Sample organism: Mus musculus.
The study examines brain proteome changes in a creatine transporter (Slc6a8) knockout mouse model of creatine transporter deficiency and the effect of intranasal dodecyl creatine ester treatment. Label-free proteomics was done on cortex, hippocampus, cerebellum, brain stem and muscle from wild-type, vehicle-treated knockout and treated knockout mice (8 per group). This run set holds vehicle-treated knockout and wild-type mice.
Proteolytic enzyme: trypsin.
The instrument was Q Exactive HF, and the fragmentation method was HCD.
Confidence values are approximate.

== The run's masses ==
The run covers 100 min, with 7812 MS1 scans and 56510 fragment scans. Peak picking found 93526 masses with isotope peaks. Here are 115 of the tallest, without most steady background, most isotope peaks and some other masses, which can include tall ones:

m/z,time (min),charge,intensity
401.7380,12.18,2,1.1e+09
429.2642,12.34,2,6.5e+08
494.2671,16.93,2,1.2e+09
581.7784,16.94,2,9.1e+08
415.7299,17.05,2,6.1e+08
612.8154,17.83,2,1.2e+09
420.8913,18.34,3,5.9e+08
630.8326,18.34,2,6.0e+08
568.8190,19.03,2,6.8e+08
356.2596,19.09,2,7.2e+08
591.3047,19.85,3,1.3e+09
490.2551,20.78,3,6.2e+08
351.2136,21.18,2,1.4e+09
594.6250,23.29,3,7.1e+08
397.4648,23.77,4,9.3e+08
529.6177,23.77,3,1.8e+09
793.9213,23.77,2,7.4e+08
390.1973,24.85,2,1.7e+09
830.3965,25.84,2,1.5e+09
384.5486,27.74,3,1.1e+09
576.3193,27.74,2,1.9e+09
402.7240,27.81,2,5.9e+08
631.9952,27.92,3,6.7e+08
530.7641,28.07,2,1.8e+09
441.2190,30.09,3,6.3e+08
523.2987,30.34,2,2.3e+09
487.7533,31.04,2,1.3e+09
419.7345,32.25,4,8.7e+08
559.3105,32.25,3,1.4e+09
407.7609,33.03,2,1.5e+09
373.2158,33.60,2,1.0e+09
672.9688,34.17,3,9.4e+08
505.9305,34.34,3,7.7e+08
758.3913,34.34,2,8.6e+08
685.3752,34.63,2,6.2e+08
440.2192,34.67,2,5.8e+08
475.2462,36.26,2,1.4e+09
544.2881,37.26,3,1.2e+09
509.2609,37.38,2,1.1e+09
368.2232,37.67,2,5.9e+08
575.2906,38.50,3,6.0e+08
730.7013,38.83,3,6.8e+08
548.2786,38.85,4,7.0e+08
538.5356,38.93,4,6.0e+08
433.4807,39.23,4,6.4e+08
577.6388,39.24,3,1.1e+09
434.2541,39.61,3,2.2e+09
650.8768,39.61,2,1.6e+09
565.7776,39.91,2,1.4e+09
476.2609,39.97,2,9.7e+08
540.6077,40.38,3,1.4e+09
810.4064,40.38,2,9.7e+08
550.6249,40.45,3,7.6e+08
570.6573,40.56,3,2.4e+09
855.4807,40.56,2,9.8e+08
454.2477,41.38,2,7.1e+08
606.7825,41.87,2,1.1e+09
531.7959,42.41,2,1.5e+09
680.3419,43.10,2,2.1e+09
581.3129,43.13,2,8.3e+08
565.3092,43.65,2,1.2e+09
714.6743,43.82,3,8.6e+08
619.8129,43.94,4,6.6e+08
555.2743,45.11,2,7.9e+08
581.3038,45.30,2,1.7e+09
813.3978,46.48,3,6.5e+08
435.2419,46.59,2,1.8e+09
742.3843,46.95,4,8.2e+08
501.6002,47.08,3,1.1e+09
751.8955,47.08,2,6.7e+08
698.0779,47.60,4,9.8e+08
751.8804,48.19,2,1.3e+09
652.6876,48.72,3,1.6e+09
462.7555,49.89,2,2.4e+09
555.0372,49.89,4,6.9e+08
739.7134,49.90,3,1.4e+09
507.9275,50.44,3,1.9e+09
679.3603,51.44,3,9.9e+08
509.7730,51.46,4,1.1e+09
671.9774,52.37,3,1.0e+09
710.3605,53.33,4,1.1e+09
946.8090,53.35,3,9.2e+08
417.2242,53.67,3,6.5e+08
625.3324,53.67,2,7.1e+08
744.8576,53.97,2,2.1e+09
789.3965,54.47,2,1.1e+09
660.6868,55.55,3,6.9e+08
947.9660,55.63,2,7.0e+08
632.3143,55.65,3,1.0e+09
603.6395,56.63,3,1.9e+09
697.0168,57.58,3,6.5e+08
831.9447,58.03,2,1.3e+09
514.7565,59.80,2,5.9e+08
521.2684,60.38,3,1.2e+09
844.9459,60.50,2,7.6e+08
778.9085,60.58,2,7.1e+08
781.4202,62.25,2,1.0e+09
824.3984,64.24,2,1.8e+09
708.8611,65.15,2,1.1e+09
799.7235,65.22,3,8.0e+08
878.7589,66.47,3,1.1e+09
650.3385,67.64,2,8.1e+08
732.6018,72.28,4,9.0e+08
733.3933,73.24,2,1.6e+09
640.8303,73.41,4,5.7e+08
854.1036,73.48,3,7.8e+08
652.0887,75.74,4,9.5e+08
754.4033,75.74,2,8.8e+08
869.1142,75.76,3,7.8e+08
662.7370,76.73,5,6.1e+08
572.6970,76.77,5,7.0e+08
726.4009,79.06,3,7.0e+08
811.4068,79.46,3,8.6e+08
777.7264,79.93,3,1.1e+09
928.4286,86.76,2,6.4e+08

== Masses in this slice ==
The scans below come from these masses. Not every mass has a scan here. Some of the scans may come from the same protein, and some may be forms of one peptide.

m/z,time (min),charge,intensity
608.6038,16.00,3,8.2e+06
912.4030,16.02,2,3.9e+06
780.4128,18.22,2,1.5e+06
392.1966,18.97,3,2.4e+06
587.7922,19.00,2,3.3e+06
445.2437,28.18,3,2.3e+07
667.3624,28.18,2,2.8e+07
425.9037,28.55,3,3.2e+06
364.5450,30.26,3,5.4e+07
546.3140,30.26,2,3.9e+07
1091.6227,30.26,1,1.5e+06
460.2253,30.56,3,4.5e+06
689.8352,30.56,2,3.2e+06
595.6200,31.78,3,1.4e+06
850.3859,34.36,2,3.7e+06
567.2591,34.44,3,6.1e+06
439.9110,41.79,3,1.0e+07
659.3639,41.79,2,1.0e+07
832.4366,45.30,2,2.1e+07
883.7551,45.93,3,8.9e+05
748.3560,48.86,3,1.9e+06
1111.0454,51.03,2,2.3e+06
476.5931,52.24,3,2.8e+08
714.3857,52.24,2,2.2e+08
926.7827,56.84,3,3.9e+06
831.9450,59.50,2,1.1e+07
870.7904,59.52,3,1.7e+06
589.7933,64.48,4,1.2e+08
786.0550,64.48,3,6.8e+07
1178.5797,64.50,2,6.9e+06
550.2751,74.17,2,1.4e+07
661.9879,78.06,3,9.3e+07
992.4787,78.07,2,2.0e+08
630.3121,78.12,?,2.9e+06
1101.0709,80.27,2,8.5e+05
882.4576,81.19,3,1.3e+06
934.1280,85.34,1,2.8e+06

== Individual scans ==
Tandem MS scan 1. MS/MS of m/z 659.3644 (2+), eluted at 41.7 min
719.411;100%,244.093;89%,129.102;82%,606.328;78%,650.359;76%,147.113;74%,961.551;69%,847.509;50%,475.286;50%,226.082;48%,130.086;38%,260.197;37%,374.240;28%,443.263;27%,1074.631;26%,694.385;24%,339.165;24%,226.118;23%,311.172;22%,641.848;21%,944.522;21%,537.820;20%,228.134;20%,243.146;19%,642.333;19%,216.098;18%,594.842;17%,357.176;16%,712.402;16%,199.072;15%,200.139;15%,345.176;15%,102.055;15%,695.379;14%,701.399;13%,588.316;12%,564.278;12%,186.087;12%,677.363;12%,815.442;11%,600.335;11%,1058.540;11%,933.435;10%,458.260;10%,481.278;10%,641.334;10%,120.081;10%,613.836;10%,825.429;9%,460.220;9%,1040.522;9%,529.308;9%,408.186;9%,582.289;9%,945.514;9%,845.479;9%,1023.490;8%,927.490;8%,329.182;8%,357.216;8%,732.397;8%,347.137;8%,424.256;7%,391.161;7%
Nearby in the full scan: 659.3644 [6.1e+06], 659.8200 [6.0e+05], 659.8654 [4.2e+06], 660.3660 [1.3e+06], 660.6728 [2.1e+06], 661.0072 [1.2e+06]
Possible identities: {"ENLNKLMTNLK": "99%"}
Source protein: Myosin-4 (Myh4, Q5SX39) (or a close relative)
Matched peaks: a1 = 102.055, y1-H2O = 129.102, y1-NH3 = 130.086, y1 = 147.113, NL-CO internal = 200.139, a2 = 216.098, b2-H2O = 226.082, NL internal = 228.134, NK internal = 243.146, b2 = 244.093, y2 = 260.197, a3 = 329.182, b3-H2O = 339.165, MTN internal = 347.137, b3 = 357.176, y3-NH3 = 357.216, y3 = 374.240, y7 2+ = 424.256, y4-NH3 = 458.260, LMTN internal = 460.220, y4 = 475.286, y8 2+ = 481.278, y9-NH3 2+ = 529.308, y9 2+ = 537.820, b5-NH3 = 582.289, y5-H2O = 588.316, y10 2+ = 594.842, y5 = 606.328, precursor-H2O 2+ = 650.359, b6-H2O = 694.385, y6-H2O = 701.399, b6 = 712.402, y6 = 719.411, b7-H2O = 825.429, y7 = 847.509, y8-NH3 = 944.522, y8 = 961.551, b9-H2O = 1040.522, y9 = 1074.631

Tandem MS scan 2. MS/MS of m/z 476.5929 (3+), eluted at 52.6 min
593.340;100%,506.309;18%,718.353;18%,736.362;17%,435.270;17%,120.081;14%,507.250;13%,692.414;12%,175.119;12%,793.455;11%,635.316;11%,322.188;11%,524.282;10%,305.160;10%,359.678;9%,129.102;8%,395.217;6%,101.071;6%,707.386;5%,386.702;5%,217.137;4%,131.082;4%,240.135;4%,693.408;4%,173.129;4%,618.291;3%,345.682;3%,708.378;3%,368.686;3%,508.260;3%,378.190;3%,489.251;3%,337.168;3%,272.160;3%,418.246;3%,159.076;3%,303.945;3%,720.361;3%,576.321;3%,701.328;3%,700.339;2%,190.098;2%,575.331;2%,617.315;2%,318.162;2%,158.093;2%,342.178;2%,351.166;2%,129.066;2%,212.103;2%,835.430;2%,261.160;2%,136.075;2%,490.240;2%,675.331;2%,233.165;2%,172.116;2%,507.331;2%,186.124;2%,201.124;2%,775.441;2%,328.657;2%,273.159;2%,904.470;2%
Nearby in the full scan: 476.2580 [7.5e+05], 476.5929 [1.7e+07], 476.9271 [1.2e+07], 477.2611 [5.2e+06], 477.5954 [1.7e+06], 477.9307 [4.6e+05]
Possible identities: {"KGSSFQTVSALFR": "99%"}
Source protein: Myosin-4 (Myh4, Q5SX39) (or a close relative)
Matched peaks: imm Q = 101.071, imm F = 120.081, SA-CO internal = 131.082, y1-NH3 = 158.093, SA internal = 159.076, TV-CO internal = 173.129, y1 = 175.119, b2 = 186.124, TV internal = 201.124, LF-CO internal = 233.165, LF internal = 261.160, SAL internal = 272.160, b3 = 273.159, y2-NH3 = 305.160, b6 2+ = 318.162, y2 = 322.188, b4-H2O = 342.178, b7-H2O 2+ = 359.678, b7 2+ = 368.686, y3-NH3 = 418.246, y3 = 435.270, b5-H2O = 489.251, y4 = 506.309, b5 = 507.250, y5-H2O = 575.331, y5-NH3 = 576.321, y5 = 593.340, b6-NH3 = 618.291, b6 = 635.316, y6 = 692.414, b7-H2O = 718.353, b7 = 736.362, y7-H2O = 775.441, y7 = 793.455, b8 = 835.430

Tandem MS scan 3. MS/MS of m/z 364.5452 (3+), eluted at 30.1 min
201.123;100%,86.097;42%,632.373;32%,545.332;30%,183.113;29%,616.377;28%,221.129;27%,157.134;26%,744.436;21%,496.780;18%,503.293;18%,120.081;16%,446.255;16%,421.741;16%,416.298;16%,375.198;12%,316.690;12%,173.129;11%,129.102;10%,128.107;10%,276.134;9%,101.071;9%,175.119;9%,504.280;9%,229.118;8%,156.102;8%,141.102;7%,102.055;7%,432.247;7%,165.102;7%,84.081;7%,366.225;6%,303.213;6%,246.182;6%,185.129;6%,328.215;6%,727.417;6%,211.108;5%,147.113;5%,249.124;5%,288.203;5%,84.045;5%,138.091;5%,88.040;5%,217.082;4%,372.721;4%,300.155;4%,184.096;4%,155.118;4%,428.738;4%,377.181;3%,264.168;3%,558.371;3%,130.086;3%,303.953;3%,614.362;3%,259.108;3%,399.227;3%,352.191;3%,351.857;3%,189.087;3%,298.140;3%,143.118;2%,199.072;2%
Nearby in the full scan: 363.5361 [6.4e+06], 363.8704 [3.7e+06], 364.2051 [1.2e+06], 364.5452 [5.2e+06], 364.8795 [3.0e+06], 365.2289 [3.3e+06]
Possible identities: {"VTFQLKAER": "99%"}
Source protein: Myosin-4 (Myh4, Q5SX39) (or a close relative)
Matched peaks: imm E-H2O = 84.045, imm K-NH3 = 84.081, imm L/I = 86.097, imm Q = 101.071, imm E = 102.055, imm F = 120.081, a2 = 173.129, y1 = 175.119, b2-H2O = 183.113, b2 = 201.123, TF-CO internal = 221.129, TF internal = 249.124, FQ internal = 276.134, y6 2+ = 372.721, y3 = 375.198, TFQ internal = 377.181, y7 2+ = 446.255, y8 2+ = 496.780, y4 = 503.293, y5 = 616.377, y6 = 744.436

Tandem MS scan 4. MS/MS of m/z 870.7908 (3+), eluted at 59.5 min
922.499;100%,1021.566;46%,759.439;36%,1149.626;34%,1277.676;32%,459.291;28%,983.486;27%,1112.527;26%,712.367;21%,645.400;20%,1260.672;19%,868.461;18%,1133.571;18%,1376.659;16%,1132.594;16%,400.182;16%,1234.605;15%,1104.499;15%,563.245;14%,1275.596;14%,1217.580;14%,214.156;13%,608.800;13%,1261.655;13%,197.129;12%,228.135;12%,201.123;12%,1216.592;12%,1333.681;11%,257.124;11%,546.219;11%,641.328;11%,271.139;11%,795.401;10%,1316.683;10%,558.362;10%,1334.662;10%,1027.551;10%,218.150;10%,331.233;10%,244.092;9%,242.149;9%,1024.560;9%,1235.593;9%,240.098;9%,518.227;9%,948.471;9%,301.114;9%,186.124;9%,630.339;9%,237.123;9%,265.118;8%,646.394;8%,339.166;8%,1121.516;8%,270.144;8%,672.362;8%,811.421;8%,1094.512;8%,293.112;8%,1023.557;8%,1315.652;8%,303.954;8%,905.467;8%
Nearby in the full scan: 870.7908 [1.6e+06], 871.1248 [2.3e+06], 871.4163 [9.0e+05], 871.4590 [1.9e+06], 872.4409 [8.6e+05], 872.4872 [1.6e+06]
Possible identities: {"VGNEYVTK(+57.02)GQTVQQVYNSVGALAK": "70%"}
Source protein: Myosin-4 (Myh4, Q5SX39) (or a close relative), if the peptide is right
Matched peaks: y2-NH3 = 201.123, y2 = 218.150, VQ internal = 228.135, GAL internal = 242.149, NE internal = 244.092, QQ internal = 257.124, EY-CO internal = 265.118, b3 = 271.139, EY internal = 293.112, GNE internal = 301.114, y3 = 331.233, b4 = 400.182, y5 = 459.291, b5-NH3 = 546.219, y6 = 558.362, b5 = 563.245, b11-H2O 2+ = 608.800, y12-H2O 2+ = 630.339, y7 = 645.400, y8 = 759.439, b14 2+ = 795.401, y9-NH3 = 905.467, y9 = 922.499, b8 = 948.471, b17 2+ = 983.486, y10 = 1021.566, y19 2+ = 1024.560, y11-NH3 = 1132.594, b10 = 1133.571, y11 = 1149.626, b11-H2O = 1216.592, b11-NH3 = 1217.580, b11 = 1234.605, y12-NH3 = 1260.672, y12 = 1277.676, b12-H2O = 1315.652, b12 = 1333.681

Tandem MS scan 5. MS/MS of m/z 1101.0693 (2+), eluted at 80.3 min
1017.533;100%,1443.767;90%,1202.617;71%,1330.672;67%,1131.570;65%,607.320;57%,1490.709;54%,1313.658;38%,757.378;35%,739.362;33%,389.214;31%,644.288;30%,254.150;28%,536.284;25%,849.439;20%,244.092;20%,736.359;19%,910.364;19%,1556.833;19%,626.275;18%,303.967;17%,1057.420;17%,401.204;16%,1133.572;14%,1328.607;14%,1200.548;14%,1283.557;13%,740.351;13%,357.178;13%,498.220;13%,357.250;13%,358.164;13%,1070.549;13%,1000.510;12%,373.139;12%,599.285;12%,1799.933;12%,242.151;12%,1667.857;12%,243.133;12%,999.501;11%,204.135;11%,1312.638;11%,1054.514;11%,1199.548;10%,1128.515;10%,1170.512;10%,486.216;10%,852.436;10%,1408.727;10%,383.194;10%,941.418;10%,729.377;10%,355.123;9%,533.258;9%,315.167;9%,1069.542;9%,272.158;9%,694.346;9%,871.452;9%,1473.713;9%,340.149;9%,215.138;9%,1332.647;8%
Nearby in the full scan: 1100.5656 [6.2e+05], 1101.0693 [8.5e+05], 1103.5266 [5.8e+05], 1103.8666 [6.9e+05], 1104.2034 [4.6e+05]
Possible identities: {"GTLEDQIIQANPALEAFGNAK with an M+1 precursor": "90%"}
Source protein: Myosin-7 (Myh7, Q91Z83) (or a close relative)
Matched peaks: TL internal = 215.138, QI internal = 242.151, LE internal = 243.133, DQ internal = 244.092, b3-H2O = 254.150, b3 = 272.158, y3-NH3 = 315.167, DQI internal = 357.178, b4-H2O = 383.194, y4 = 389.214, b4 = 401.204, LEDQ internal = 486.216, b5-H2O = 498.220, y5 = 536.284, y6 = 607.320, b6-H2O = 626.275, b6 = 644.288, a7 = 729.377, y7 = 736.359, b7-H2O = 739.362, b7-NH3 = 740.351, b7 = 757.378, y8 = 849.439, b8-H2O = 852.436, y10-NH3 = 1000.510, y10 = 1017.533, b10 = 1069.542, b10 iso1 = 1070.549, y11 = 1131.570, y12 = 1202.617, y13-NH3 = 1313.658, y13 = 1330.672, y14 = 1443.767, y15 = 1556.833, y16-NH3 = 1667.857, y17 = 1799.933

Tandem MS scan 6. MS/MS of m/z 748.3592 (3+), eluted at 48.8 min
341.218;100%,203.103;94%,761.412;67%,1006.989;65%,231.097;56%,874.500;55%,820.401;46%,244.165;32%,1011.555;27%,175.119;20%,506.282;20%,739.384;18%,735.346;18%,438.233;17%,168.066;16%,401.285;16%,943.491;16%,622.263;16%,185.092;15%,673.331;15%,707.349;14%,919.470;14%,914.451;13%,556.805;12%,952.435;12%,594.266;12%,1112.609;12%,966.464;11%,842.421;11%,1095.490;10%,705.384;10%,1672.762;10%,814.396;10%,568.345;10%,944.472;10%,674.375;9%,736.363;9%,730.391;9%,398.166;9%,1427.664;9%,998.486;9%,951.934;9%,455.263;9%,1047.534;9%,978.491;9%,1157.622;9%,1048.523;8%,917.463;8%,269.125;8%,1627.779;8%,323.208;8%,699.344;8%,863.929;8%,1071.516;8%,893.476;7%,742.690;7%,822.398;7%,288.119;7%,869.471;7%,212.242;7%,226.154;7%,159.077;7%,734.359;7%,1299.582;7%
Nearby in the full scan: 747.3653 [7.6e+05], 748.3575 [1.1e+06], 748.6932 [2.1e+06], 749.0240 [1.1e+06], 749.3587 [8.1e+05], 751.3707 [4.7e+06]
Possible identities: {"TEGGATVTVKDDQVFSMNPPK + a sodium ion in place of a proton (+21.982 Da) (site open)": "90%"}
Source protein: Myosin-4 (Myh4, Q5SX39)
Matched peaks: a2 = 203.103, y2-H2O = 226.154, b2 = 231.097, y2 = 244.165, b3 = 288.119, y3-H2O = 323.208, y3 = 341.218, b5-H2O = 398.166, y4-NH3 = 438.233, y4 = 455.263, y6 = 673.331, b8-H2O = 699.344, precursor-NH3 3+ = 742.690, y14 2+ = 814.396, y7 = 820.401, y15 2+ = 863.929, y16 2+ = 914.451, y8 = 919.470, b18 2+ = 951.934, b18 2+ iso1 = 952.435, y18 2+ = 978.491, y19-NH3 2+ = 998.486, y19 2+ = 1006.989, y9 = 1047.534, y20 2+ = 1071.516, y11 = 1299.582, y12 = 1427.664, y14 = 1627.779

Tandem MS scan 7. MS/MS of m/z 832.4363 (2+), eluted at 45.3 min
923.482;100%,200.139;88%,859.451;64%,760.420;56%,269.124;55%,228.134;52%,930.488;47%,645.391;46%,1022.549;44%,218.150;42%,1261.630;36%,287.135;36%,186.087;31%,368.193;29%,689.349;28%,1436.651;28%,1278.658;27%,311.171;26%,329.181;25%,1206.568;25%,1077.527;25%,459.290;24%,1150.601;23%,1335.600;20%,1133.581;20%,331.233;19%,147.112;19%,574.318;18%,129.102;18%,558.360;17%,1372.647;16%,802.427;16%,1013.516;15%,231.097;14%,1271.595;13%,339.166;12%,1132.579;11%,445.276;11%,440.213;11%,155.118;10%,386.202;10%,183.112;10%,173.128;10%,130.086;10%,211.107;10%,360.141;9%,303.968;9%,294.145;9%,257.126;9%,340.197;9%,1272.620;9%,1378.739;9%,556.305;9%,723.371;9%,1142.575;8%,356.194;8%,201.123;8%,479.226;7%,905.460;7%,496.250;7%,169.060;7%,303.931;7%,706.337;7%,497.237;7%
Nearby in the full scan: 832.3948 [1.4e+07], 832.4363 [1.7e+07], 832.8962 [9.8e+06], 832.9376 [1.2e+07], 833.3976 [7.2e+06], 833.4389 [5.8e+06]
Possible identities: {"GQTVQQVYN(+0.98)SVGALAK": "99%"}
Source protein: Myosin-4 (Myh4, Q5SX39) (or a close relative)
Matched peaks: y1-H2O = 129.102, y1-NH3 = 130.086, y1 = 147.112, b2-NH3 = 169.060, b2 = 186.087, y2-H2O = 200.139, y2-NH3 = 201.123, y2 = 218.150, VQ internal = 228.134, QQ internal = 257.126, b3-H2O = 269.124, b3 = 287.135, QTV-H2O internal = 311.171, QTV internal = 329.181, y3 = 331.233, VQQ internal = 356.194, b4-H2O = 368.193, b4 = 386.202, y5 = 459.290, b5-H2O = 496.250, b5-NH3 = 497.237, y6 = 558.360, y7 = 645.391, b7-H2O = 723.371, y8 = 760.420, y9-H2O = 905.460, y9 = 923.482, y10 = 1022.549, y11-NH3 = 1133.581, y11 = 1150.601, y12-NH3 = 1261.630, y12 = 1278.658

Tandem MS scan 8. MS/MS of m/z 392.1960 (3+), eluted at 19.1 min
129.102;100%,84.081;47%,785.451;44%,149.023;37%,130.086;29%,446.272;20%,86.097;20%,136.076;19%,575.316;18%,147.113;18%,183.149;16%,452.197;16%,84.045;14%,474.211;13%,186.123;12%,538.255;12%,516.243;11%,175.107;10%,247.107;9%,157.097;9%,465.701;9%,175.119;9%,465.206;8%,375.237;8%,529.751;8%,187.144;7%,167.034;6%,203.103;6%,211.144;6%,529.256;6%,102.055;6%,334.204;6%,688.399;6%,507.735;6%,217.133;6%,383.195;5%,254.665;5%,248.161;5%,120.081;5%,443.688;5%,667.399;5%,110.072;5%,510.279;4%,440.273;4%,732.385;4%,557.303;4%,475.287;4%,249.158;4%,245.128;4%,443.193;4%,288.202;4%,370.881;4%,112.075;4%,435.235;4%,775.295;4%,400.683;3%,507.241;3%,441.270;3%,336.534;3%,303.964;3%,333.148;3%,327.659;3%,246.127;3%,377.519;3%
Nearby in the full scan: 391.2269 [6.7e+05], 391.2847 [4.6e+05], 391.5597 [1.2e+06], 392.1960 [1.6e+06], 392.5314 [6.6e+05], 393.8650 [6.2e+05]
Possible identities: {"VKVGNEYVTK plus a calcium ion in place of two protons (+37.947 Da), site not determined": "90%"}
Source protein: Myosin-4 (Myh4, Q5SX39) (or a close relative)
Matched peaks: imm K-NH3 = 84.081, y1-H2O = 129.102, y1-NH3 = 130.086, imm Y = 136.076, y1 = 147.113, b2-NH3 = 211.144, y2 = 248.161, b6 2+ = 333.148, y8-H2O 2+ = 465.206, y8-NH3 2+ = 465.701, y8 2+ = 474.211, y9-H2O 2+ = 529.256, y9 2+ = 538.255

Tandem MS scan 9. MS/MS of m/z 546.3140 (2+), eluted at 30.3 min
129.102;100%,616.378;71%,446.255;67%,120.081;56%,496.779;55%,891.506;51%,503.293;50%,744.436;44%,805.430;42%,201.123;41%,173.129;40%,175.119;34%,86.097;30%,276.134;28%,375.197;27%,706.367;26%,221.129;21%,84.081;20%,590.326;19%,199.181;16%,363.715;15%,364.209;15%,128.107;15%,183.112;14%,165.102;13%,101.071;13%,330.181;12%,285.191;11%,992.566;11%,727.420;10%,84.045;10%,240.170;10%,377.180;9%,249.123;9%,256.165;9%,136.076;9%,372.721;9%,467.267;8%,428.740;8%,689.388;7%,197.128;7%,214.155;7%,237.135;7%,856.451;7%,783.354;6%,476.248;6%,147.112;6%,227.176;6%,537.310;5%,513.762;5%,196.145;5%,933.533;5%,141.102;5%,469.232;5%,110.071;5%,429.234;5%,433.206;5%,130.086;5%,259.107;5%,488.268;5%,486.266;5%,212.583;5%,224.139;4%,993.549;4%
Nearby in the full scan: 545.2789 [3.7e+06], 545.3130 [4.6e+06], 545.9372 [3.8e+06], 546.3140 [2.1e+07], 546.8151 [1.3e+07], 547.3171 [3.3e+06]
The same neutral mass as scan 3, at another charge and at about the same time. Shared peaks include scan 3's y1, y3, y4, y5, y6, y6 2+, y7 2+ and y8 2+.
Possible identities: {"VTFQLKAER": "99%"}
Source protein: Myosin-4 (Myh4, Q5SX39) (or a close relative)
Matched peaks: imm E-H2O = 84.045, imm K-NH3 = 84.081, imm L/I = 86.097, imm Q = 101.071, imm F = 120.081, a2 = 173.129, y1 = 175.119, b2-H2O = 183.112, b2 = 201.123, TF-CO internal = 221.129, TF internal = 249.123, FQ internal = 276.134, b3-H2O = 330.181, y6-H2O 2+ = 363.715, y6-NH3 2+ = 364.209, y6 2+ = 372.721, y3 = 375.197, TFQ internal = 377.180, y7 2+ = 446.255, b4 = 476.248, y4-NH3 = 486.266, y8-NH3 2+ = 488.268, y8 2+ = 496.779, y4 = 503.293, precursor-H2O 2+ = 537.310, y5 = 616.378, y6 = 744.436, y7 = 891.506

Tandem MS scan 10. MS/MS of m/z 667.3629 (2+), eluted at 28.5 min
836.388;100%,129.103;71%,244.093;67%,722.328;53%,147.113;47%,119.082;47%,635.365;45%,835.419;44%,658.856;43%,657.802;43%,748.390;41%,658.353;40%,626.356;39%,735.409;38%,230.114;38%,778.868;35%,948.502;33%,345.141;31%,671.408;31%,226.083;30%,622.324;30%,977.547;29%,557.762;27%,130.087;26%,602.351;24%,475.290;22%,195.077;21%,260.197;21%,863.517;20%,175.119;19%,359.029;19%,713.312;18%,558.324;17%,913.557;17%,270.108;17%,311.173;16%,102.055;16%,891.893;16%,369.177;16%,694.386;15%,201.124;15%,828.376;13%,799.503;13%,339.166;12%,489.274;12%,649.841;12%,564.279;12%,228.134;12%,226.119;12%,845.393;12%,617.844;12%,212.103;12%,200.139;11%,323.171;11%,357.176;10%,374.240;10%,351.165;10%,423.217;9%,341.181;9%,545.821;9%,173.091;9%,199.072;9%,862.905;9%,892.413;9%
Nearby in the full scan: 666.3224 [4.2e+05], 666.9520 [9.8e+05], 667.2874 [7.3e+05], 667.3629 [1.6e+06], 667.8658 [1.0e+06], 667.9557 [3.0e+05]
Relative to scan 1, the neutral mass is about 16.00 Da heavier. The peaks in common include scan 1's b2, b3, y1, y2, y3 and y4. Moved by the same mass, divided by the ion's charge: scan 1's y5 to 622.324, y6 to 735.409, y8 to 977.547, y8 2+ to 489.274, y9 2+ to 545.821.
Possible identities: {"ENLNKLM(+15.99)TNLK": "99%"}
Source protein: Myosin-4 (Myh4, Q5SX39) (or a close relative)
Matched peaks: a1 = 102.055, y1-H2O = 129.103, y1-NH3 = 130.087, y1 = 147.113, b2-H2O = 226.083, b2 = 244.093, y2 = 260.197, b3-H2O = 339.166, b3 = 357.176, y3 = 374.240, y4 = 475.290, y8 2+ = 489.274, y9 2+ = 545.821, y5-CH4SO = 558.324, y5 = 622.324, precursor-CH4SO 2+ = 635.365, precursor-H2O 2+ = 658.353, precursor-H2O 2+ iso1 = 658.856, y6-CH4SO = 671.408, b6-H2O = 694.386, y6 = 735.409, y7-CH4SO = 799.503, y8 = 977.547

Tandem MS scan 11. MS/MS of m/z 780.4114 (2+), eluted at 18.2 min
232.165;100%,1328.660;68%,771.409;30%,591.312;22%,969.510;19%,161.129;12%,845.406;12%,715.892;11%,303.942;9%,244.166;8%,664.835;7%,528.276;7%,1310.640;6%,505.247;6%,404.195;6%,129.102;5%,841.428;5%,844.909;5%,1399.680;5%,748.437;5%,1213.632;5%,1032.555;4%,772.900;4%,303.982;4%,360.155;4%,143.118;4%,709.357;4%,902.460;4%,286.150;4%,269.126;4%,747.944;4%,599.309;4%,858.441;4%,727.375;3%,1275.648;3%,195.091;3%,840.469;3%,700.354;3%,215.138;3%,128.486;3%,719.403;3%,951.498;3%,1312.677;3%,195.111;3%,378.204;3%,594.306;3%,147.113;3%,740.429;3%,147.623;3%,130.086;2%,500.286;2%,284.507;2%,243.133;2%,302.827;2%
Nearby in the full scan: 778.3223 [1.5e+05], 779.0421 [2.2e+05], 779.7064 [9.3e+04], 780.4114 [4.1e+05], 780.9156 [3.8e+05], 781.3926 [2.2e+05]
Possible identities: no reliable match

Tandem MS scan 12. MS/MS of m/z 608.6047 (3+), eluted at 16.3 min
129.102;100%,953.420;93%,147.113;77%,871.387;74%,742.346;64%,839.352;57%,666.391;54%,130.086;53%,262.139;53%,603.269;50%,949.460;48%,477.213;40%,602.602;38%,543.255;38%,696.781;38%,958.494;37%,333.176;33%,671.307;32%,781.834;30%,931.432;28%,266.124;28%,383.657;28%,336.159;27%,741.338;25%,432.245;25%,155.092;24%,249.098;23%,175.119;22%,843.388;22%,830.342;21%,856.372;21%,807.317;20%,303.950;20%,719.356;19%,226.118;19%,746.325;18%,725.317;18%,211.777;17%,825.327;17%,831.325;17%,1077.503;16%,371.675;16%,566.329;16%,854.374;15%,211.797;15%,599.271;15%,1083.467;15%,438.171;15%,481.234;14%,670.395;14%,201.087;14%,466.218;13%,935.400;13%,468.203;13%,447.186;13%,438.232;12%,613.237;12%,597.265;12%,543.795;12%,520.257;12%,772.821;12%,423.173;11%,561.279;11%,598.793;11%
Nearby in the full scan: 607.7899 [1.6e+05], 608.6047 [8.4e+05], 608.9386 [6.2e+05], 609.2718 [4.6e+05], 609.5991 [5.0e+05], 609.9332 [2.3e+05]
Possible identities: {"QREEQAEPDGTEVADK + a sodium ion in place of a proton (+21.982 Da) (site open)": "90%"}
Source protein: Myosin-4 (Myh4, Q5SX39) (or a close relative)
Matched peaks: y1-H2O = 129.102, y1-NH3 = 130.086, y1 = 147.113, AE internal = 201.087, y2 = 262.139, y3 = 333.176, b5 2+ = 336.159, b6 2+ = 371.675, y4 = 432.245, y9-H2O 2+ = 468.203, y9 2+ = 477.213, b4 = 543.255, y5 = 561.279, precursor-H2O 3+ = 602.602, b5 = 671.307, b12 2+ = 696.781, y7 = 719.356, b6-NH3 = 725.317, b6 = 742.346, b13 2+ = 746.325, b14-H2O 2+ = 772.821, b14 2+ = 781.834, b15-H2O 2+ = 830.342, b15 2+ = 839.352, b7-NH3 = 854.374, y8 = 856.372, b7 = 871.387, y9-H2O = 935.400, y9 = 953.420

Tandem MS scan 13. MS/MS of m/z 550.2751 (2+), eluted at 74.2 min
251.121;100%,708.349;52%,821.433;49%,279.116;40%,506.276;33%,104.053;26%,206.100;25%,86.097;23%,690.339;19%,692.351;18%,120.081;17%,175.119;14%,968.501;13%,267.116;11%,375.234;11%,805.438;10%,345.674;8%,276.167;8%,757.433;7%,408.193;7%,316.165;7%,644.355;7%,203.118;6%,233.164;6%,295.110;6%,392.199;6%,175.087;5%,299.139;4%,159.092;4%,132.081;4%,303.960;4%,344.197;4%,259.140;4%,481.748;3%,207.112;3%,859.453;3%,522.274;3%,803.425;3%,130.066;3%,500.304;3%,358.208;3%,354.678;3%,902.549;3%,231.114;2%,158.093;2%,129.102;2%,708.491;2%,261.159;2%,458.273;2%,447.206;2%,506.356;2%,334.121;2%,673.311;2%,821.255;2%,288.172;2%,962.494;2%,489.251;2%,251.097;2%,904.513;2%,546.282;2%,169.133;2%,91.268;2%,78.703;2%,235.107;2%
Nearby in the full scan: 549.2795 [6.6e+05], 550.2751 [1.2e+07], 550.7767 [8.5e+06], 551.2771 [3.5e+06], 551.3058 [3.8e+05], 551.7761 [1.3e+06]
Possible identities: {"MFLWM(+15.99)VTR": "80%", "MFLW(+15.99)MVTR": "15%"}
These differ only in where the modification sits.
Source protein: Myosin-4 (Myh4, Q5SX39) (or a close relative)
Matched peaks (top candidate): imm L/I = 86.097, imm M = 104.053, imm F = 120.081, y1-NH3 = 158.093, imm W = 159.092, y1 = 175.119, FL-CO internal = 233.164, a2 = 251.121, y2-NH3 = 259.140, FL internal = 261.159, y2 = 276.167, b2 = 279.116, WM(+15.99) internal = 334.121, y5-H2O 2+ = 345.674, y5 2+ = 354.678, y3-NH3 = 358.208, y3 = 375.234, b3 = 392.199, LWM(+15.99) internal = 447.206, y4-CH4SO = 458.273, y4 = 522.274, y5-CH4SO = 644.355, y5-H2O = 690.339, y5 = 708.349, y6-CH4SO = 757.433, y6-H2O = 803.425, y6 = 821.433, y7 = 968.501

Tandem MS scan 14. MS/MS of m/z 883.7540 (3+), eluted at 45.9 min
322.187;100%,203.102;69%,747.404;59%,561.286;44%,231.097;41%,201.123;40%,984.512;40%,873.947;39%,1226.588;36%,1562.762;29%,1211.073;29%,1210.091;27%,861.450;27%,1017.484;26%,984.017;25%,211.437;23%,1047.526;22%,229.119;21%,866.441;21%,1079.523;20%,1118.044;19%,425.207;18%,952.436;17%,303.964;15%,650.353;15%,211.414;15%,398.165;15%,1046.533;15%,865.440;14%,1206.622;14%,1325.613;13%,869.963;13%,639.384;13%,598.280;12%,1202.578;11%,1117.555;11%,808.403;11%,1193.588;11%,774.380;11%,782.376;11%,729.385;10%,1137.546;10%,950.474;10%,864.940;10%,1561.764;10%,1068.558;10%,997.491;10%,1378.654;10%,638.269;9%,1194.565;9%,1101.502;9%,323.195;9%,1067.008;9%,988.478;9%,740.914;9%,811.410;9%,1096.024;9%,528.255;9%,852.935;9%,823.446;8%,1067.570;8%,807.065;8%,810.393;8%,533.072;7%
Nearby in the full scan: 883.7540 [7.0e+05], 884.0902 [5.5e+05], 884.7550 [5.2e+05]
Possible identities: {"TEGGATVTVKDDQVFSMNPPKYDK + a sodium ion in place of a proton (+21.982 Da) (site open)": "40%"}
Source protein: Myosin-4 (Myh4, Q5SX39), if the peptide is right
Matched peaks: a2 = 203.102, b2 = 231.097, b5-H2O = 398.165, y3 = 425.207, b7-H2O = 598.280, y5 = 650.353, y6-H2O = 729.385, y6 = 747.404, y22 3+ = 807.065, y7 = 861.450, y17 2+ = 1017.484, y18 2+ = 1067.008, y9 = 1079.523, y19 2+ = 1117.555, b22 2+ = 1194.565, y22 2+ = 1210.091, y10 = 1226.588

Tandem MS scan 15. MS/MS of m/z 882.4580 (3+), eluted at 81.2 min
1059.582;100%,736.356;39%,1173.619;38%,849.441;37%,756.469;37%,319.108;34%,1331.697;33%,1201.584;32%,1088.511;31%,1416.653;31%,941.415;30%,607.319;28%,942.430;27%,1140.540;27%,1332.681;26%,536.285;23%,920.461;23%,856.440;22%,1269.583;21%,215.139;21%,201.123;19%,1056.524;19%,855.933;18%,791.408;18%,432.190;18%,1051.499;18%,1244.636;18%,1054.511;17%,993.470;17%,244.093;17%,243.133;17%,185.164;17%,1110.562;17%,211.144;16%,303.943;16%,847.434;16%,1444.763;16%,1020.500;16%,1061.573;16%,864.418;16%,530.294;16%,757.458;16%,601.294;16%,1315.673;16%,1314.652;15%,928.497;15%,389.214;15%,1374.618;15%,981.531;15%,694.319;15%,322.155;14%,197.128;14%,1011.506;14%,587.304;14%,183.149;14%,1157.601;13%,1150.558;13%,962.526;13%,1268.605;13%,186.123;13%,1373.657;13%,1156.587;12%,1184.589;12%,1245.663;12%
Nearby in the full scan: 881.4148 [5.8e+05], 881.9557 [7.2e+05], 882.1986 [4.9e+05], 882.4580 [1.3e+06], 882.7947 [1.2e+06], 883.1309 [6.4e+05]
Possible identities: {"GKMQGTLEDQIISANPLLEAFGNAK": "99%"}
Source protein: Myosin-4 (Myh4, Q5SX39) (or a close relative)
Matched peaks: PL-CO internal = 183.149, b2 = 186.123, TL-H2O internal = 197.128, y2-NH3 = 201.123, PL internal = 211.144, TL internal = 215.139, LE internal = 243.133, DQ internal = 244.093, y4 = 389.214, y10 2+ = 530.294, y5 = 536.285, b11 2+ = 601.294, y6 = 607.319, y7 = 736.356, y8 = 849.441, b9-H2O = 942.430, y9 = 962.526, b19-NH3 2+ = 1011.506, y10 = 1059.582, b10 = 1088.511, y11-NH3 = 1156.587, b22 2+ = 1157.601, y11 = 1173.619, b11 = 1201.584, b12 = 1314.652, y13 = 1331.697, y14 = 1444.763

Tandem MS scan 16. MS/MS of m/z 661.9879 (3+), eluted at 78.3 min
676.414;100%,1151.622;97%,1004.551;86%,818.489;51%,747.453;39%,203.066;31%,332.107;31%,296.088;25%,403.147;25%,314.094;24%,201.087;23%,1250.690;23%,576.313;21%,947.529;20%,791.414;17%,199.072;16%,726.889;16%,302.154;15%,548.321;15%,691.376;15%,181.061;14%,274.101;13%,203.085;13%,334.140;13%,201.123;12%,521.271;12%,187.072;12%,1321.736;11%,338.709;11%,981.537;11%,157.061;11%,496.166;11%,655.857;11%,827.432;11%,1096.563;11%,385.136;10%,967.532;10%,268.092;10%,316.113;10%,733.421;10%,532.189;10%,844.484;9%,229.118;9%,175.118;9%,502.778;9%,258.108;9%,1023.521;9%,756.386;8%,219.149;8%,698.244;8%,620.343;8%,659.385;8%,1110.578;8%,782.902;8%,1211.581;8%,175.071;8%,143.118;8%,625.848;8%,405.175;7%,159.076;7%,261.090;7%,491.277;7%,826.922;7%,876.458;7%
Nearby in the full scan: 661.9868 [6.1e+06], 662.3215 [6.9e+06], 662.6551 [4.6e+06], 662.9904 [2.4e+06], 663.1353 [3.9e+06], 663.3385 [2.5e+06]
Possible identities: {"(+42.01)-SSDAEMAVFGEAAPYLRK": "99%"}
Source protein: Myosin-4 (Myh4, Q5SX39) (or a close relative)
Matched peaks: DA-CO internal = 159.076, SD-CO internal = 175.071, DA internal = 187.072, b2-H2O = 199.072, AE internal = 201.087, SD internal = 203.066, MA internal = 203.085, GEA internal = 258.108, EM internal = 261.090, MAV internal = 302.154, b3-H2O = 314.094, DAE internal = 316.113, b3 = 332.107, FGE internal = 334.140, y5 2+ = 338.709, b4-H2O = 385.136, b4 = 403.147, FGEA internal = 405.175, y9 2+ = 502.778, b5 = 532.189, y10 2+ = 576.313, y11 2+ = 625.848, y5-NH3 = 659.385, y5 = 676.414, y13 2+ = 726.889, y6 = 747.453, y14-NH3 2+ = 782.902, y14 2+ = 791.414, y7 = 818.489, y15 2+ = 826.922, y8 = 947.529, y9 = 1004.551, y10 = 1151.622, y11 = 1250.690, y12 = 1321.736

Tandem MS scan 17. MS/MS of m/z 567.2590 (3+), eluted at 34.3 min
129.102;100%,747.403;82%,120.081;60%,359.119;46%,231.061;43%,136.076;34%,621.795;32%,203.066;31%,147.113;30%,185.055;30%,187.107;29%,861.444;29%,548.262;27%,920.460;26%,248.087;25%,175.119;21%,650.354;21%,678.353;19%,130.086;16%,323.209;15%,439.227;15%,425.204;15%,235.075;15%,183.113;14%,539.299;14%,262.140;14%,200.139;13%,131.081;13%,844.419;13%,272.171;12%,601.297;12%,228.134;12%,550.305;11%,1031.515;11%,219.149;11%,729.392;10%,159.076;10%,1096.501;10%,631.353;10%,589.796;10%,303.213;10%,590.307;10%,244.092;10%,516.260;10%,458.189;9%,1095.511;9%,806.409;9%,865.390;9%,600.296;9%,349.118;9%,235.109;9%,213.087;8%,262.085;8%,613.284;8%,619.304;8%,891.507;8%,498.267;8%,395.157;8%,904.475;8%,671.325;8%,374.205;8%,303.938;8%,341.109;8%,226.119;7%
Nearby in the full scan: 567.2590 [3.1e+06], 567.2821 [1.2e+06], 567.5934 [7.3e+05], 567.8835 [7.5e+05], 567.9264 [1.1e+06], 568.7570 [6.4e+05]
Possible identities: {"DDQVFSM(+15.99)NPPKYDK": "99%"}
Source protein: Myosin-4 (Myh4, Q5SX39)
Matched peaks: imm F = 120.081, y1-H2O = 129.102, y1-NH3 = 130.086, imm Y = 136.076, y1 = 147.113, QV-CO internal = 200.139, a2 = 203.066, QV internal = 228.134, b2 = 231.061, SM(+15.99) internal = 235.075, FS internal = 235.109, DQ internal = 244.092, M(+15.99)N internal = 262.085, y2 = 262.140, PPK internal = 323.209, b3-H2O = 341.109, SM(+15.99)N internal = 349.118, b3 = 359.119, y6 2+ = 374.205, y3 = 425.204, b4 = 458.189, y9-CH4SO 2+ = 516.260, y9 2+ = 548.262, y10-CH4SO 2+ = 589.796, PPKYD internal = 601.297, y10-NH3 2+ = 613.284, y10 2+ = 621.795, y5 = 650.354, y11 2+ = 671.325, y6-H2O = 729.392, y6 = 747.403, y7-NH3 = 844.419, y7 = 861.444, y9-CH4SO = 1031.515, y9 = 1095.511

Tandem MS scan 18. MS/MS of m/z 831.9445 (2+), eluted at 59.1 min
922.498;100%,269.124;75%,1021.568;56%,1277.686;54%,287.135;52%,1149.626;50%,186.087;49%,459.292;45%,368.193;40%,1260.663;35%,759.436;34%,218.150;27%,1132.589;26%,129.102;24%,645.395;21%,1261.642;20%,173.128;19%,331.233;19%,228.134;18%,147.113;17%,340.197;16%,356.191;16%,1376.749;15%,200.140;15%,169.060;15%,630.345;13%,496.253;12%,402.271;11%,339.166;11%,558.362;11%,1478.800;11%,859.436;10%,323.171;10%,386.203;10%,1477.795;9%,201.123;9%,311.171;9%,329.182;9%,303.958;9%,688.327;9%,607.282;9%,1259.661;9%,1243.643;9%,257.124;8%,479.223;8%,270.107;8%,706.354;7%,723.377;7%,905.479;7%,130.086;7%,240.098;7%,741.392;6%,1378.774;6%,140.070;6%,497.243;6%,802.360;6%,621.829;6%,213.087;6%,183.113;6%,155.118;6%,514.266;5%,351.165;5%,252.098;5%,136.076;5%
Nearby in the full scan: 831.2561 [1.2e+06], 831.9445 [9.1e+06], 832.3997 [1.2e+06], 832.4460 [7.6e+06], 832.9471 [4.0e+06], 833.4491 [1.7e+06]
Compared with scan 7, the neutral mass is about 0.98 Da lighter. The peaks in common include scan 7's b3, b4, y1, y2, y3, y5, y6 and y7. Moved by the same mass: that scan's y8 to 759.436, y9 to 922.498, y10 to 1021.568, y11 to 1149.626, y12 to 1277.686.
Possible identities: {"GQTVQQVYNSVGALAK": "99%"}
Source protein: Myosin-4 (Myh4, Q5SX39) (or a close relative)
Matched peaks: y1-H2O = 129.102, y1-NH3 = 130.086, imm Y = 136.076, y1 = 147.113, b2-NH3 = 169.060, b2 = 186.087, y2-H2O = 200.140, y2-NH3 = 201.123, y2 = 218.150, VQ internal = 228.134, QQ internal = 257.124, b3-H2O = 269.124, b3-NH3 = 270.107, b3 = 287.135, QTV-H2O internal = 311.171, QTV internal = 329.182, y3 = 331.233, VQQ internal = 356.191, b4-H2O = 368.193, b4 = 386.203, y4 = 402.271, y5 = 459.292, b5-H2O = 496.253, b5 = 514.266, y6 = 558.362, y12-H2O 2+ = 630.345, y7 = 645.395, b7-H2O = 723.377, b7 = 741.392, y8 = 759.436, y9-NH3 = 905.479, y9 = 922.498, y10 = 1021.568, y11-NH3 = 1132.589, y11 = 1149.626, y12-H2O = 1259.661, y12-NH3 = 1260.663, y12 = 1277.686, y13 = 1376.749, y14 = 1477.795, y14 iso1 = 1478.800

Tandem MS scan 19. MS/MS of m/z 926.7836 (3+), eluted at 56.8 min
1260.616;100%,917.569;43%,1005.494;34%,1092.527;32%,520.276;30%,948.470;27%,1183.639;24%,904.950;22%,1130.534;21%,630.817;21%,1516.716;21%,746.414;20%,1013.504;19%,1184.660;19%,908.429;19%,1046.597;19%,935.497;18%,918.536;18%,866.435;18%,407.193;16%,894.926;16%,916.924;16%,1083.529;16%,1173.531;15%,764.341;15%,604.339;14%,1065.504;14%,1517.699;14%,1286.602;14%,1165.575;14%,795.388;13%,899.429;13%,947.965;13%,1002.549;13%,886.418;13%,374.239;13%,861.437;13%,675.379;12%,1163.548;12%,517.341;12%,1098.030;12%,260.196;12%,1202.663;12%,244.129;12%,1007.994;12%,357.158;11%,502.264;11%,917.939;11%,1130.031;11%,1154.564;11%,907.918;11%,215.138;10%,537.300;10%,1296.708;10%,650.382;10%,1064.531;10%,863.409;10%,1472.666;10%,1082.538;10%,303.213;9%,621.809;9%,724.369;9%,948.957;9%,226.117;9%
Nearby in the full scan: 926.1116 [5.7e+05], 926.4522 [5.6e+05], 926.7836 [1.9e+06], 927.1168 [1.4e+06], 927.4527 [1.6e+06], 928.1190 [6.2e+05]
Possible identities: {"YDKIEDM(+15.99)AMMTHLHEPAVLYNLK": "35%", "YDKIEDMAM(+15.99)MTHLHEPAVLYNLK": "35%", "YDKIEDMAMM(+15.99)THLHEPAVLYNLK": "30%"}
These differ only in where the modification sits.
Source protein: Myosin-4 (Myh4, Q5SX39) (or a close relative)
Matched peaks (top candidate): y2 = 260.196, y3 = 374.239, b3 = 407.193, b4-H2O = 502.264, b4 = 520.276, y4 = 537.300, y5 = 650.382, b6 = 764.341, y17 2+ = 1007.994, y9 = 1046.597, y18 2+ = 1065.504, y19-CH4SO 2+ = 1098.030, y19 2+ = 1130.031, y19 2+ iso1 = 1130.534, y10 = 1183.639, y11 = 1296.708

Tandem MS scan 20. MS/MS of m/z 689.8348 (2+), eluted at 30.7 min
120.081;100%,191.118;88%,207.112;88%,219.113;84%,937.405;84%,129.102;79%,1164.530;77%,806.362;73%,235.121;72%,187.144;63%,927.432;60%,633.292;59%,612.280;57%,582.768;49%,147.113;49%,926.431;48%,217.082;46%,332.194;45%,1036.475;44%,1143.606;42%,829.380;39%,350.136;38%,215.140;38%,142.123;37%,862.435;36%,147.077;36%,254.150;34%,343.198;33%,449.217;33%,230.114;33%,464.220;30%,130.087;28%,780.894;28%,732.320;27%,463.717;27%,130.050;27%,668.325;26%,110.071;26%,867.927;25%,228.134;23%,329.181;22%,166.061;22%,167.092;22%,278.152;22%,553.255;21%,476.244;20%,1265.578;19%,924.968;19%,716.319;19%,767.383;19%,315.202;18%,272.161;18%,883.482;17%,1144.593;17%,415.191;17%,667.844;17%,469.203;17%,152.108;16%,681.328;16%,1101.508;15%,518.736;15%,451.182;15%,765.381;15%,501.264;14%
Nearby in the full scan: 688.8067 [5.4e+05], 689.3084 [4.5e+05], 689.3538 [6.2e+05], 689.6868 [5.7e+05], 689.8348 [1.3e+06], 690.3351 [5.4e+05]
Possible identities: {"LTGAVMH(+57.02)YGNMK": "90%"}
Source protein: Myosin-4 (Myh4, Q5SX39) (or a close relative)
Matched peaks: imm H = 110.071, y1-H2O = 129.102, y1-NH3 = 130.087, y1 = 147.113, a2 = 187.144, b2 = 215.140, GAV internal = 228.134, TGA internal = 230.114, b3-H2O = 254.150, b3 = 272.161, y2 = 278.152, a4 = 315.202, TGAV internal = 329.181, b4 = 343.198, y4 = 449.217, y7 2+ = 469.203, y8 2+ = 518.736, y10 2+ = 582.768, y5 = 612.280, y11 2+ = 633.292, precursor-NH3 2+ = 681.328, b7 = 767.383, y6 = 806.362, y7 = 937.405, y8 = 1036.475, b10 = 1101.508, y10 = 1164.530, y11 = 1265.578

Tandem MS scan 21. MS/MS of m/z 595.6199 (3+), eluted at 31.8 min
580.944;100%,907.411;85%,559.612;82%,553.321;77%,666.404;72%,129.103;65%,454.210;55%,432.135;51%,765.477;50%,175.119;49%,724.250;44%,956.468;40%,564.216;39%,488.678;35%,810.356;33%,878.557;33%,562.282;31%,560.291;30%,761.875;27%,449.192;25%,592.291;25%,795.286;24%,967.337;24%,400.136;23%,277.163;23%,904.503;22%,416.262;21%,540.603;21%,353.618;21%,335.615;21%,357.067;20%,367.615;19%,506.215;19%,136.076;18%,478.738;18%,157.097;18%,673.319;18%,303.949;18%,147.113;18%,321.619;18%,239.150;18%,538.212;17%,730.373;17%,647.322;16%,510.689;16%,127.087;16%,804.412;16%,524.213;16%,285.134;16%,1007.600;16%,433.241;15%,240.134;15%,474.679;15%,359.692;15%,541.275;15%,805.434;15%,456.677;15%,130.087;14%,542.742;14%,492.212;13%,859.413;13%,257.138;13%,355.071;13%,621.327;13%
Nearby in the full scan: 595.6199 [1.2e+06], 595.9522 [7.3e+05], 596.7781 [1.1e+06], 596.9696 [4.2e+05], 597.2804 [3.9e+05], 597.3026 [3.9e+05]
Possible identities: {"TPGAM(+15.99)EHELVLHQLR with a calcium ion in place of two protons (+37.947 Da) (unlocalised)": "55%", "TP(+15.99)GAMEHELVLHQLR with a calcium ion in place of two protons (+37.947 Da) (unlocalised)": "35%"}
These differ only in where the modification sits.
Source protein: Myosin-4 (Myh4, Q5SX39) (or a close relative)
Matched peaks (top candidate): y1 = 175.119, y4 2+ = 277.163, y3 = 416.262, b9 2+ = 510.689, y4 = 553.321, y10-H2O 2+ = 647.322, y5 = 666.404, y6 = 765.477, y7 = 878.557, y8 = 1007.600

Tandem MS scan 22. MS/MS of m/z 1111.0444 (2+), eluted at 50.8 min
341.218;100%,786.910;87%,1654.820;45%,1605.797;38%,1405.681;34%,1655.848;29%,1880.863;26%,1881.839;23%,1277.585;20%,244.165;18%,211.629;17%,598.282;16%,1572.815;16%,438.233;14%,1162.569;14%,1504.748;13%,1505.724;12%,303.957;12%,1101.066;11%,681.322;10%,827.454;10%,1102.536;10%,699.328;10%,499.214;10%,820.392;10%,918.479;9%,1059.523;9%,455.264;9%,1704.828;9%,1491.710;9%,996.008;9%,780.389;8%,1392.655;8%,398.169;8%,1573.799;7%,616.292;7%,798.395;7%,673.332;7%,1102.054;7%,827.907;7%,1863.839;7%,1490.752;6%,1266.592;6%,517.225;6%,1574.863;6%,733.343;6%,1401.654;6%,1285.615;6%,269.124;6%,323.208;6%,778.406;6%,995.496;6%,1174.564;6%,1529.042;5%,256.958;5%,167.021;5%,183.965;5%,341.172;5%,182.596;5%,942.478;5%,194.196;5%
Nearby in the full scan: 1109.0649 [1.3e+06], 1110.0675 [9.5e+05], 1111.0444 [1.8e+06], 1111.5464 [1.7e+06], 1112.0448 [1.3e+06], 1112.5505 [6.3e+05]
Compared with scan 6, the neutral mass is about 21.98 Da lighter. Recurring here: scan 6's y2, y3, y4, y6 and y7. Shifted by that mass, divided by the ion's charge: that scan's y11 to 1277.585, y12 to 1405.681, y14 to 1605.797, y19 2+ to 996.008.
Possible identities: {"TEGGATVTVKDDQVFSMNPPK": "99%"}
Source protein: Myosin-4 (Myh4, Q5SX39)
Matched peaks: y2 = 244.165, y3-H2O = 323.208, y3 = 341.218, b5-H2O = 398.169, y4-NH3 = 438.233, y4 = 455.264, b6-H2O = 499.214, b6 = 517.225, b7-H2O = 598.282, b7 = 616.292, y6 = 673.332, b8-H2O = 699.328, b9-H2O = 798.395, y7 = 820.392, y19 2+ = 996.008, b11 = 1059.523, precursor-H2O 2+ = 1102.054, precursor-NH3 2+ = 1102.536, y10 = 1162.569, b12 = 1174.564, y11 = 1277.585, y12 = 1405.681, y13 = 1504.748, y14 = 1605.797, b18-NH3 = 1863.839, b18 = 1880.863

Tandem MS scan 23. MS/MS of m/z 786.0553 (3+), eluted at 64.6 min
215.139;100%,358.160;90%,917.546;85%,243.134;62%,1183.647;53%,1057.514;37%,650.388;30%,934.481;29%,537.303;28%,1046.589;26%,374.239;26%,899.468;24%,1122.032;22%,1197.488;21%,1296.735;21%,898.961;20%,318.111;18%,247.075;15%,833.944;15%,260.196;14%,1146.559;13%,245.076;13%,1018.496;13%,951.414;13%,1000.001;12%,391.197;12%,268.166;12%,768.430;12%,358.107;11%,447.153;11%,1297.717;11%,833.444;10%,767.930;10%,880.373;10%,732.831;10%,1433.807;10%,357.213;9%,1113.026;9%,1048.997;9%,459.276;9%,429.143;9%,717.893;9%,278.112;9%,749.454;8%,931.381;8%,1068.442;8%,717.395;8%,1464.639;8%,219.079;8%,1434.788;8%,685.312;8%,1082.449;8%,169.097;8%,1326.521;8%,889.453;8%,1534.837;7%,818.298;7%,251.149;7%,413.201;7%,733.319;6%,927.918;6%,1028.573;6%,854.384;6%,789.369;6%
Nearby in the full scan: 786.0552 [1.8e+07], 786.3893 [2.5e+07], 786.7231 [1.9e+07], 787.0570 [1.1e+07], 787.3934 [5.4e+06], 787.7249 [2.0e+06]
Possible identities: {"IEDMAMMTHLHEPAVLYNLK": "99%"}
Source protein: Myosin-4 (Myh4, Q5SX39) (or a close relative)
Matched peaks: PA internal = 169.097, a2 = 215.139, DM-CO internal = 219.079, b2 = 243.134, ED internal = 245.076, DM internal = 247.075, HL internal = 251.149, y2 = 260.196, PAV internal = 268.166, YN internal = 278.112, DMA internal = 318.111, y3-NH3 = 357.213, b3 = 358.160, y3 = 374.239, LYN internal = 391.197, EDMA internal = 447.153, y8 2+ = 459.276, y4 = 537.303, y5 = 650.388, y12 2+ = 717.395, y12 2+ iso1 = 717.893, y6 = 749.454, y13 2+ = 767.930, y13 2+ iso1 = 768.430, y14 2+ = 833.444, y14 2+ iso1 = 833.944, y15 2+ = 898.961, y15 2+ iso1 = 899.468, y8 = 917.546, y16 2+ = 934.481, y17 2+ = 1000.001, y9-H2O = 1028.573, y9 = 1046.589, y18 2+ = 1057.514, y19-H2O 2+ = 1113.026, y19 2+ = 1122.032, y10 = 1183.647, y11 = 1296.735, y13 = 1534.837

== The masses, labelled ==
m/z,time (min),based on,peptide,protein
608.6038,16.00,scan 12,"QREEQAEPDGTEVADK plus a sodium ion in place of a proton (+21.982 Da), site not determined",Myh4 (or a close relative)
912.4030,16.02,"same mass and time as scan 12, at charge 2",QREEQAEPDGTEVADK with a sodium ion in place of a proton (+21.982 Da) (unlocalised),Myh4 (or a close relative)
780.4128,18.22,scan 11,unassigned,-
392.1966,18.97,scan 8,VKVGNEYVTK + a calcium ion in place of two protons (+37.947 Da) (site open),Myh4 (or a close relative)
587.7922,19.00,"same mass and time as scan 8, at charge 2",VKVGNEYVTK with a calcium ion in place of two protons (+37.947 Da); the site is not settled,Myh4 (or a close relative)
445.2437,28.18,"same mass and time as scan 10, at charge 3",ENLNKLM(+15.99)TNLK,Myh4 (or a close relative)
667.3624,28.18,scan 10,ENLNKLM(+15.99)TNLK,Myh4 (or a close relative)
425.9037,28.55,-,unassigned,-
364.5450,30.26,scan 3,VTFQLKAER,Myh4 (or a close relative)
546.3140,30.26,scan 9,VTFQLKAER,Myh4 (or a close relative)
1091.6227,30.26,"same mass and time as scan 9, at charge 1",VTFQLKAER,Myh4 (or a close relative)
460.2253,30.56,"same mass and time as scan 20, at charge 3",LTGAVMH(+57.02)YGNMK,Myh4 (or a close relative)
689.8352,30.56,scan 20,LTGAVMH(+57.02)YGNMK,Myh4 (or a close relative)
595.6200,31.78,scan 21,TPGAM(+15.99)EHELVLHQLR with a calcium ion in place of two protons (+37.947 Da) (unlocalised) (site uncertain),Myh4 (or a close relative)
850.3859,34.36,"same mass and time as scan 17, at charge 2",DDQVFSM(+15.99)NPPKYDK,Myh4
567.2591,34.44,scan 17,DDQVFSM(+15.99)NPPKYDK,Myh4
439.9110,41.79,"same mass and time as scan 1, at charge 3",ENLNKLMTNLK,Myh4 (or a close relative)
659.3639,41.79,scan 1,ENLNKLMTNLK,Myh4 (or a close relative)
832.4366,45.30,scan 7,GQTVQQVYN(+0.98)SVGALAK,Myh4 (or a close relative)
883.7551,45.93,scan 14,TEGGATVTVKDDQVFSMNPPKYDK + a sodium ion in place of a proton (+21.982 Da) (site open) (only a guess),"Myh4, if the peptide is right"
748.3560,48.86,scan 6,TEGGATVTVKDDQVFSMNPPK + a sodium ion in place of a proton (+21.982 Da) (site open),Myh4
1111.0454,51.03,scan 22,TEGGATVTVKDDQVFSMNPPK,Myh4
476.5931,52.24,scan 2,KGSSFQTVSALFR,Myh4 (or a close relative)
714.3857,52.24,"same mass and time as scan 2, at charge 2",KGSSFQTVSALFR,Myh4 (or a close relative)
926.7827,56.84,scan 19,YDKIEDM(+15.99)AMMTHLHEPAVLYNLK (site uncertain),Myh4 (or a close relative)
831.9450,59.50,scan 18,GQTVQQVYNSVGALAK,Myh4 (or a close relative)
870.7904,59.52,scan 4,VGNEYVTK(+57.02)GQTVQQVYNSVGALAK (uncertain),"Myh4 (or a close relative), if the peptide is right"
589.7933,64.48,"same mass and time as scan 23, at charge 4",IEDMAMMTHLHEPAVLYNLK,Myh4 (or a close relative)
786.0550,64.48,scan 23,IEDMAMMTHLHEPAVLYNLK,Myh4 (or a close relative)
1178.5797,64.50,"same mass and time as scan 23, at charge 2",IEDMAMMTHLHEPAVLYNLK,Myh4 (or a close relative)
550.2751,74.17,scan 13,MFLWM(+15.99)VTR (site uncertain),Myh4 (or a close relative)
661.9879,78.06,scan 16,(+42.01)-SSDAEMAVFGEAAPYLRK,Myh4 (or a close relative)
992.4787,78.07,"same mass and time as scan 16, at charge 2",(+42.01)-SSDAEMAVFGEAAPYLRK,Myh4 (or a close relative)
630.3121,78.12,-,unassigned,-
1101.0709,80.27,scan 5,GTLEDQIIQANPALEAFGNAK with an M+1 precursor,Myh7 (or a close relative)
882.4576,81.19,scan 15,GKMQGTLEDQIISANPLLEAFGNAK,Myh4 (or a close relative)
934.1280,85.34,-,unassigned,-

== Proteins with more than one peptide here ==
- Scans 1, 2, 3, 6, 7, 8, 9, 10, 12, 13, 15, 16, 17, 18, 19, 20, 21, 22 and 23: 15 peptides of Myosin-4 (Myh4, Q5SX39). These scans cover residues 2-19, 64-107, 213-237, 276-284, 355-366, 371-386, 407-432, 438-445, 644-667 and 684-698 of its 1939 residues. 13 of the peptides could also come from a close relative. Scans 4 and 14 may belong here too.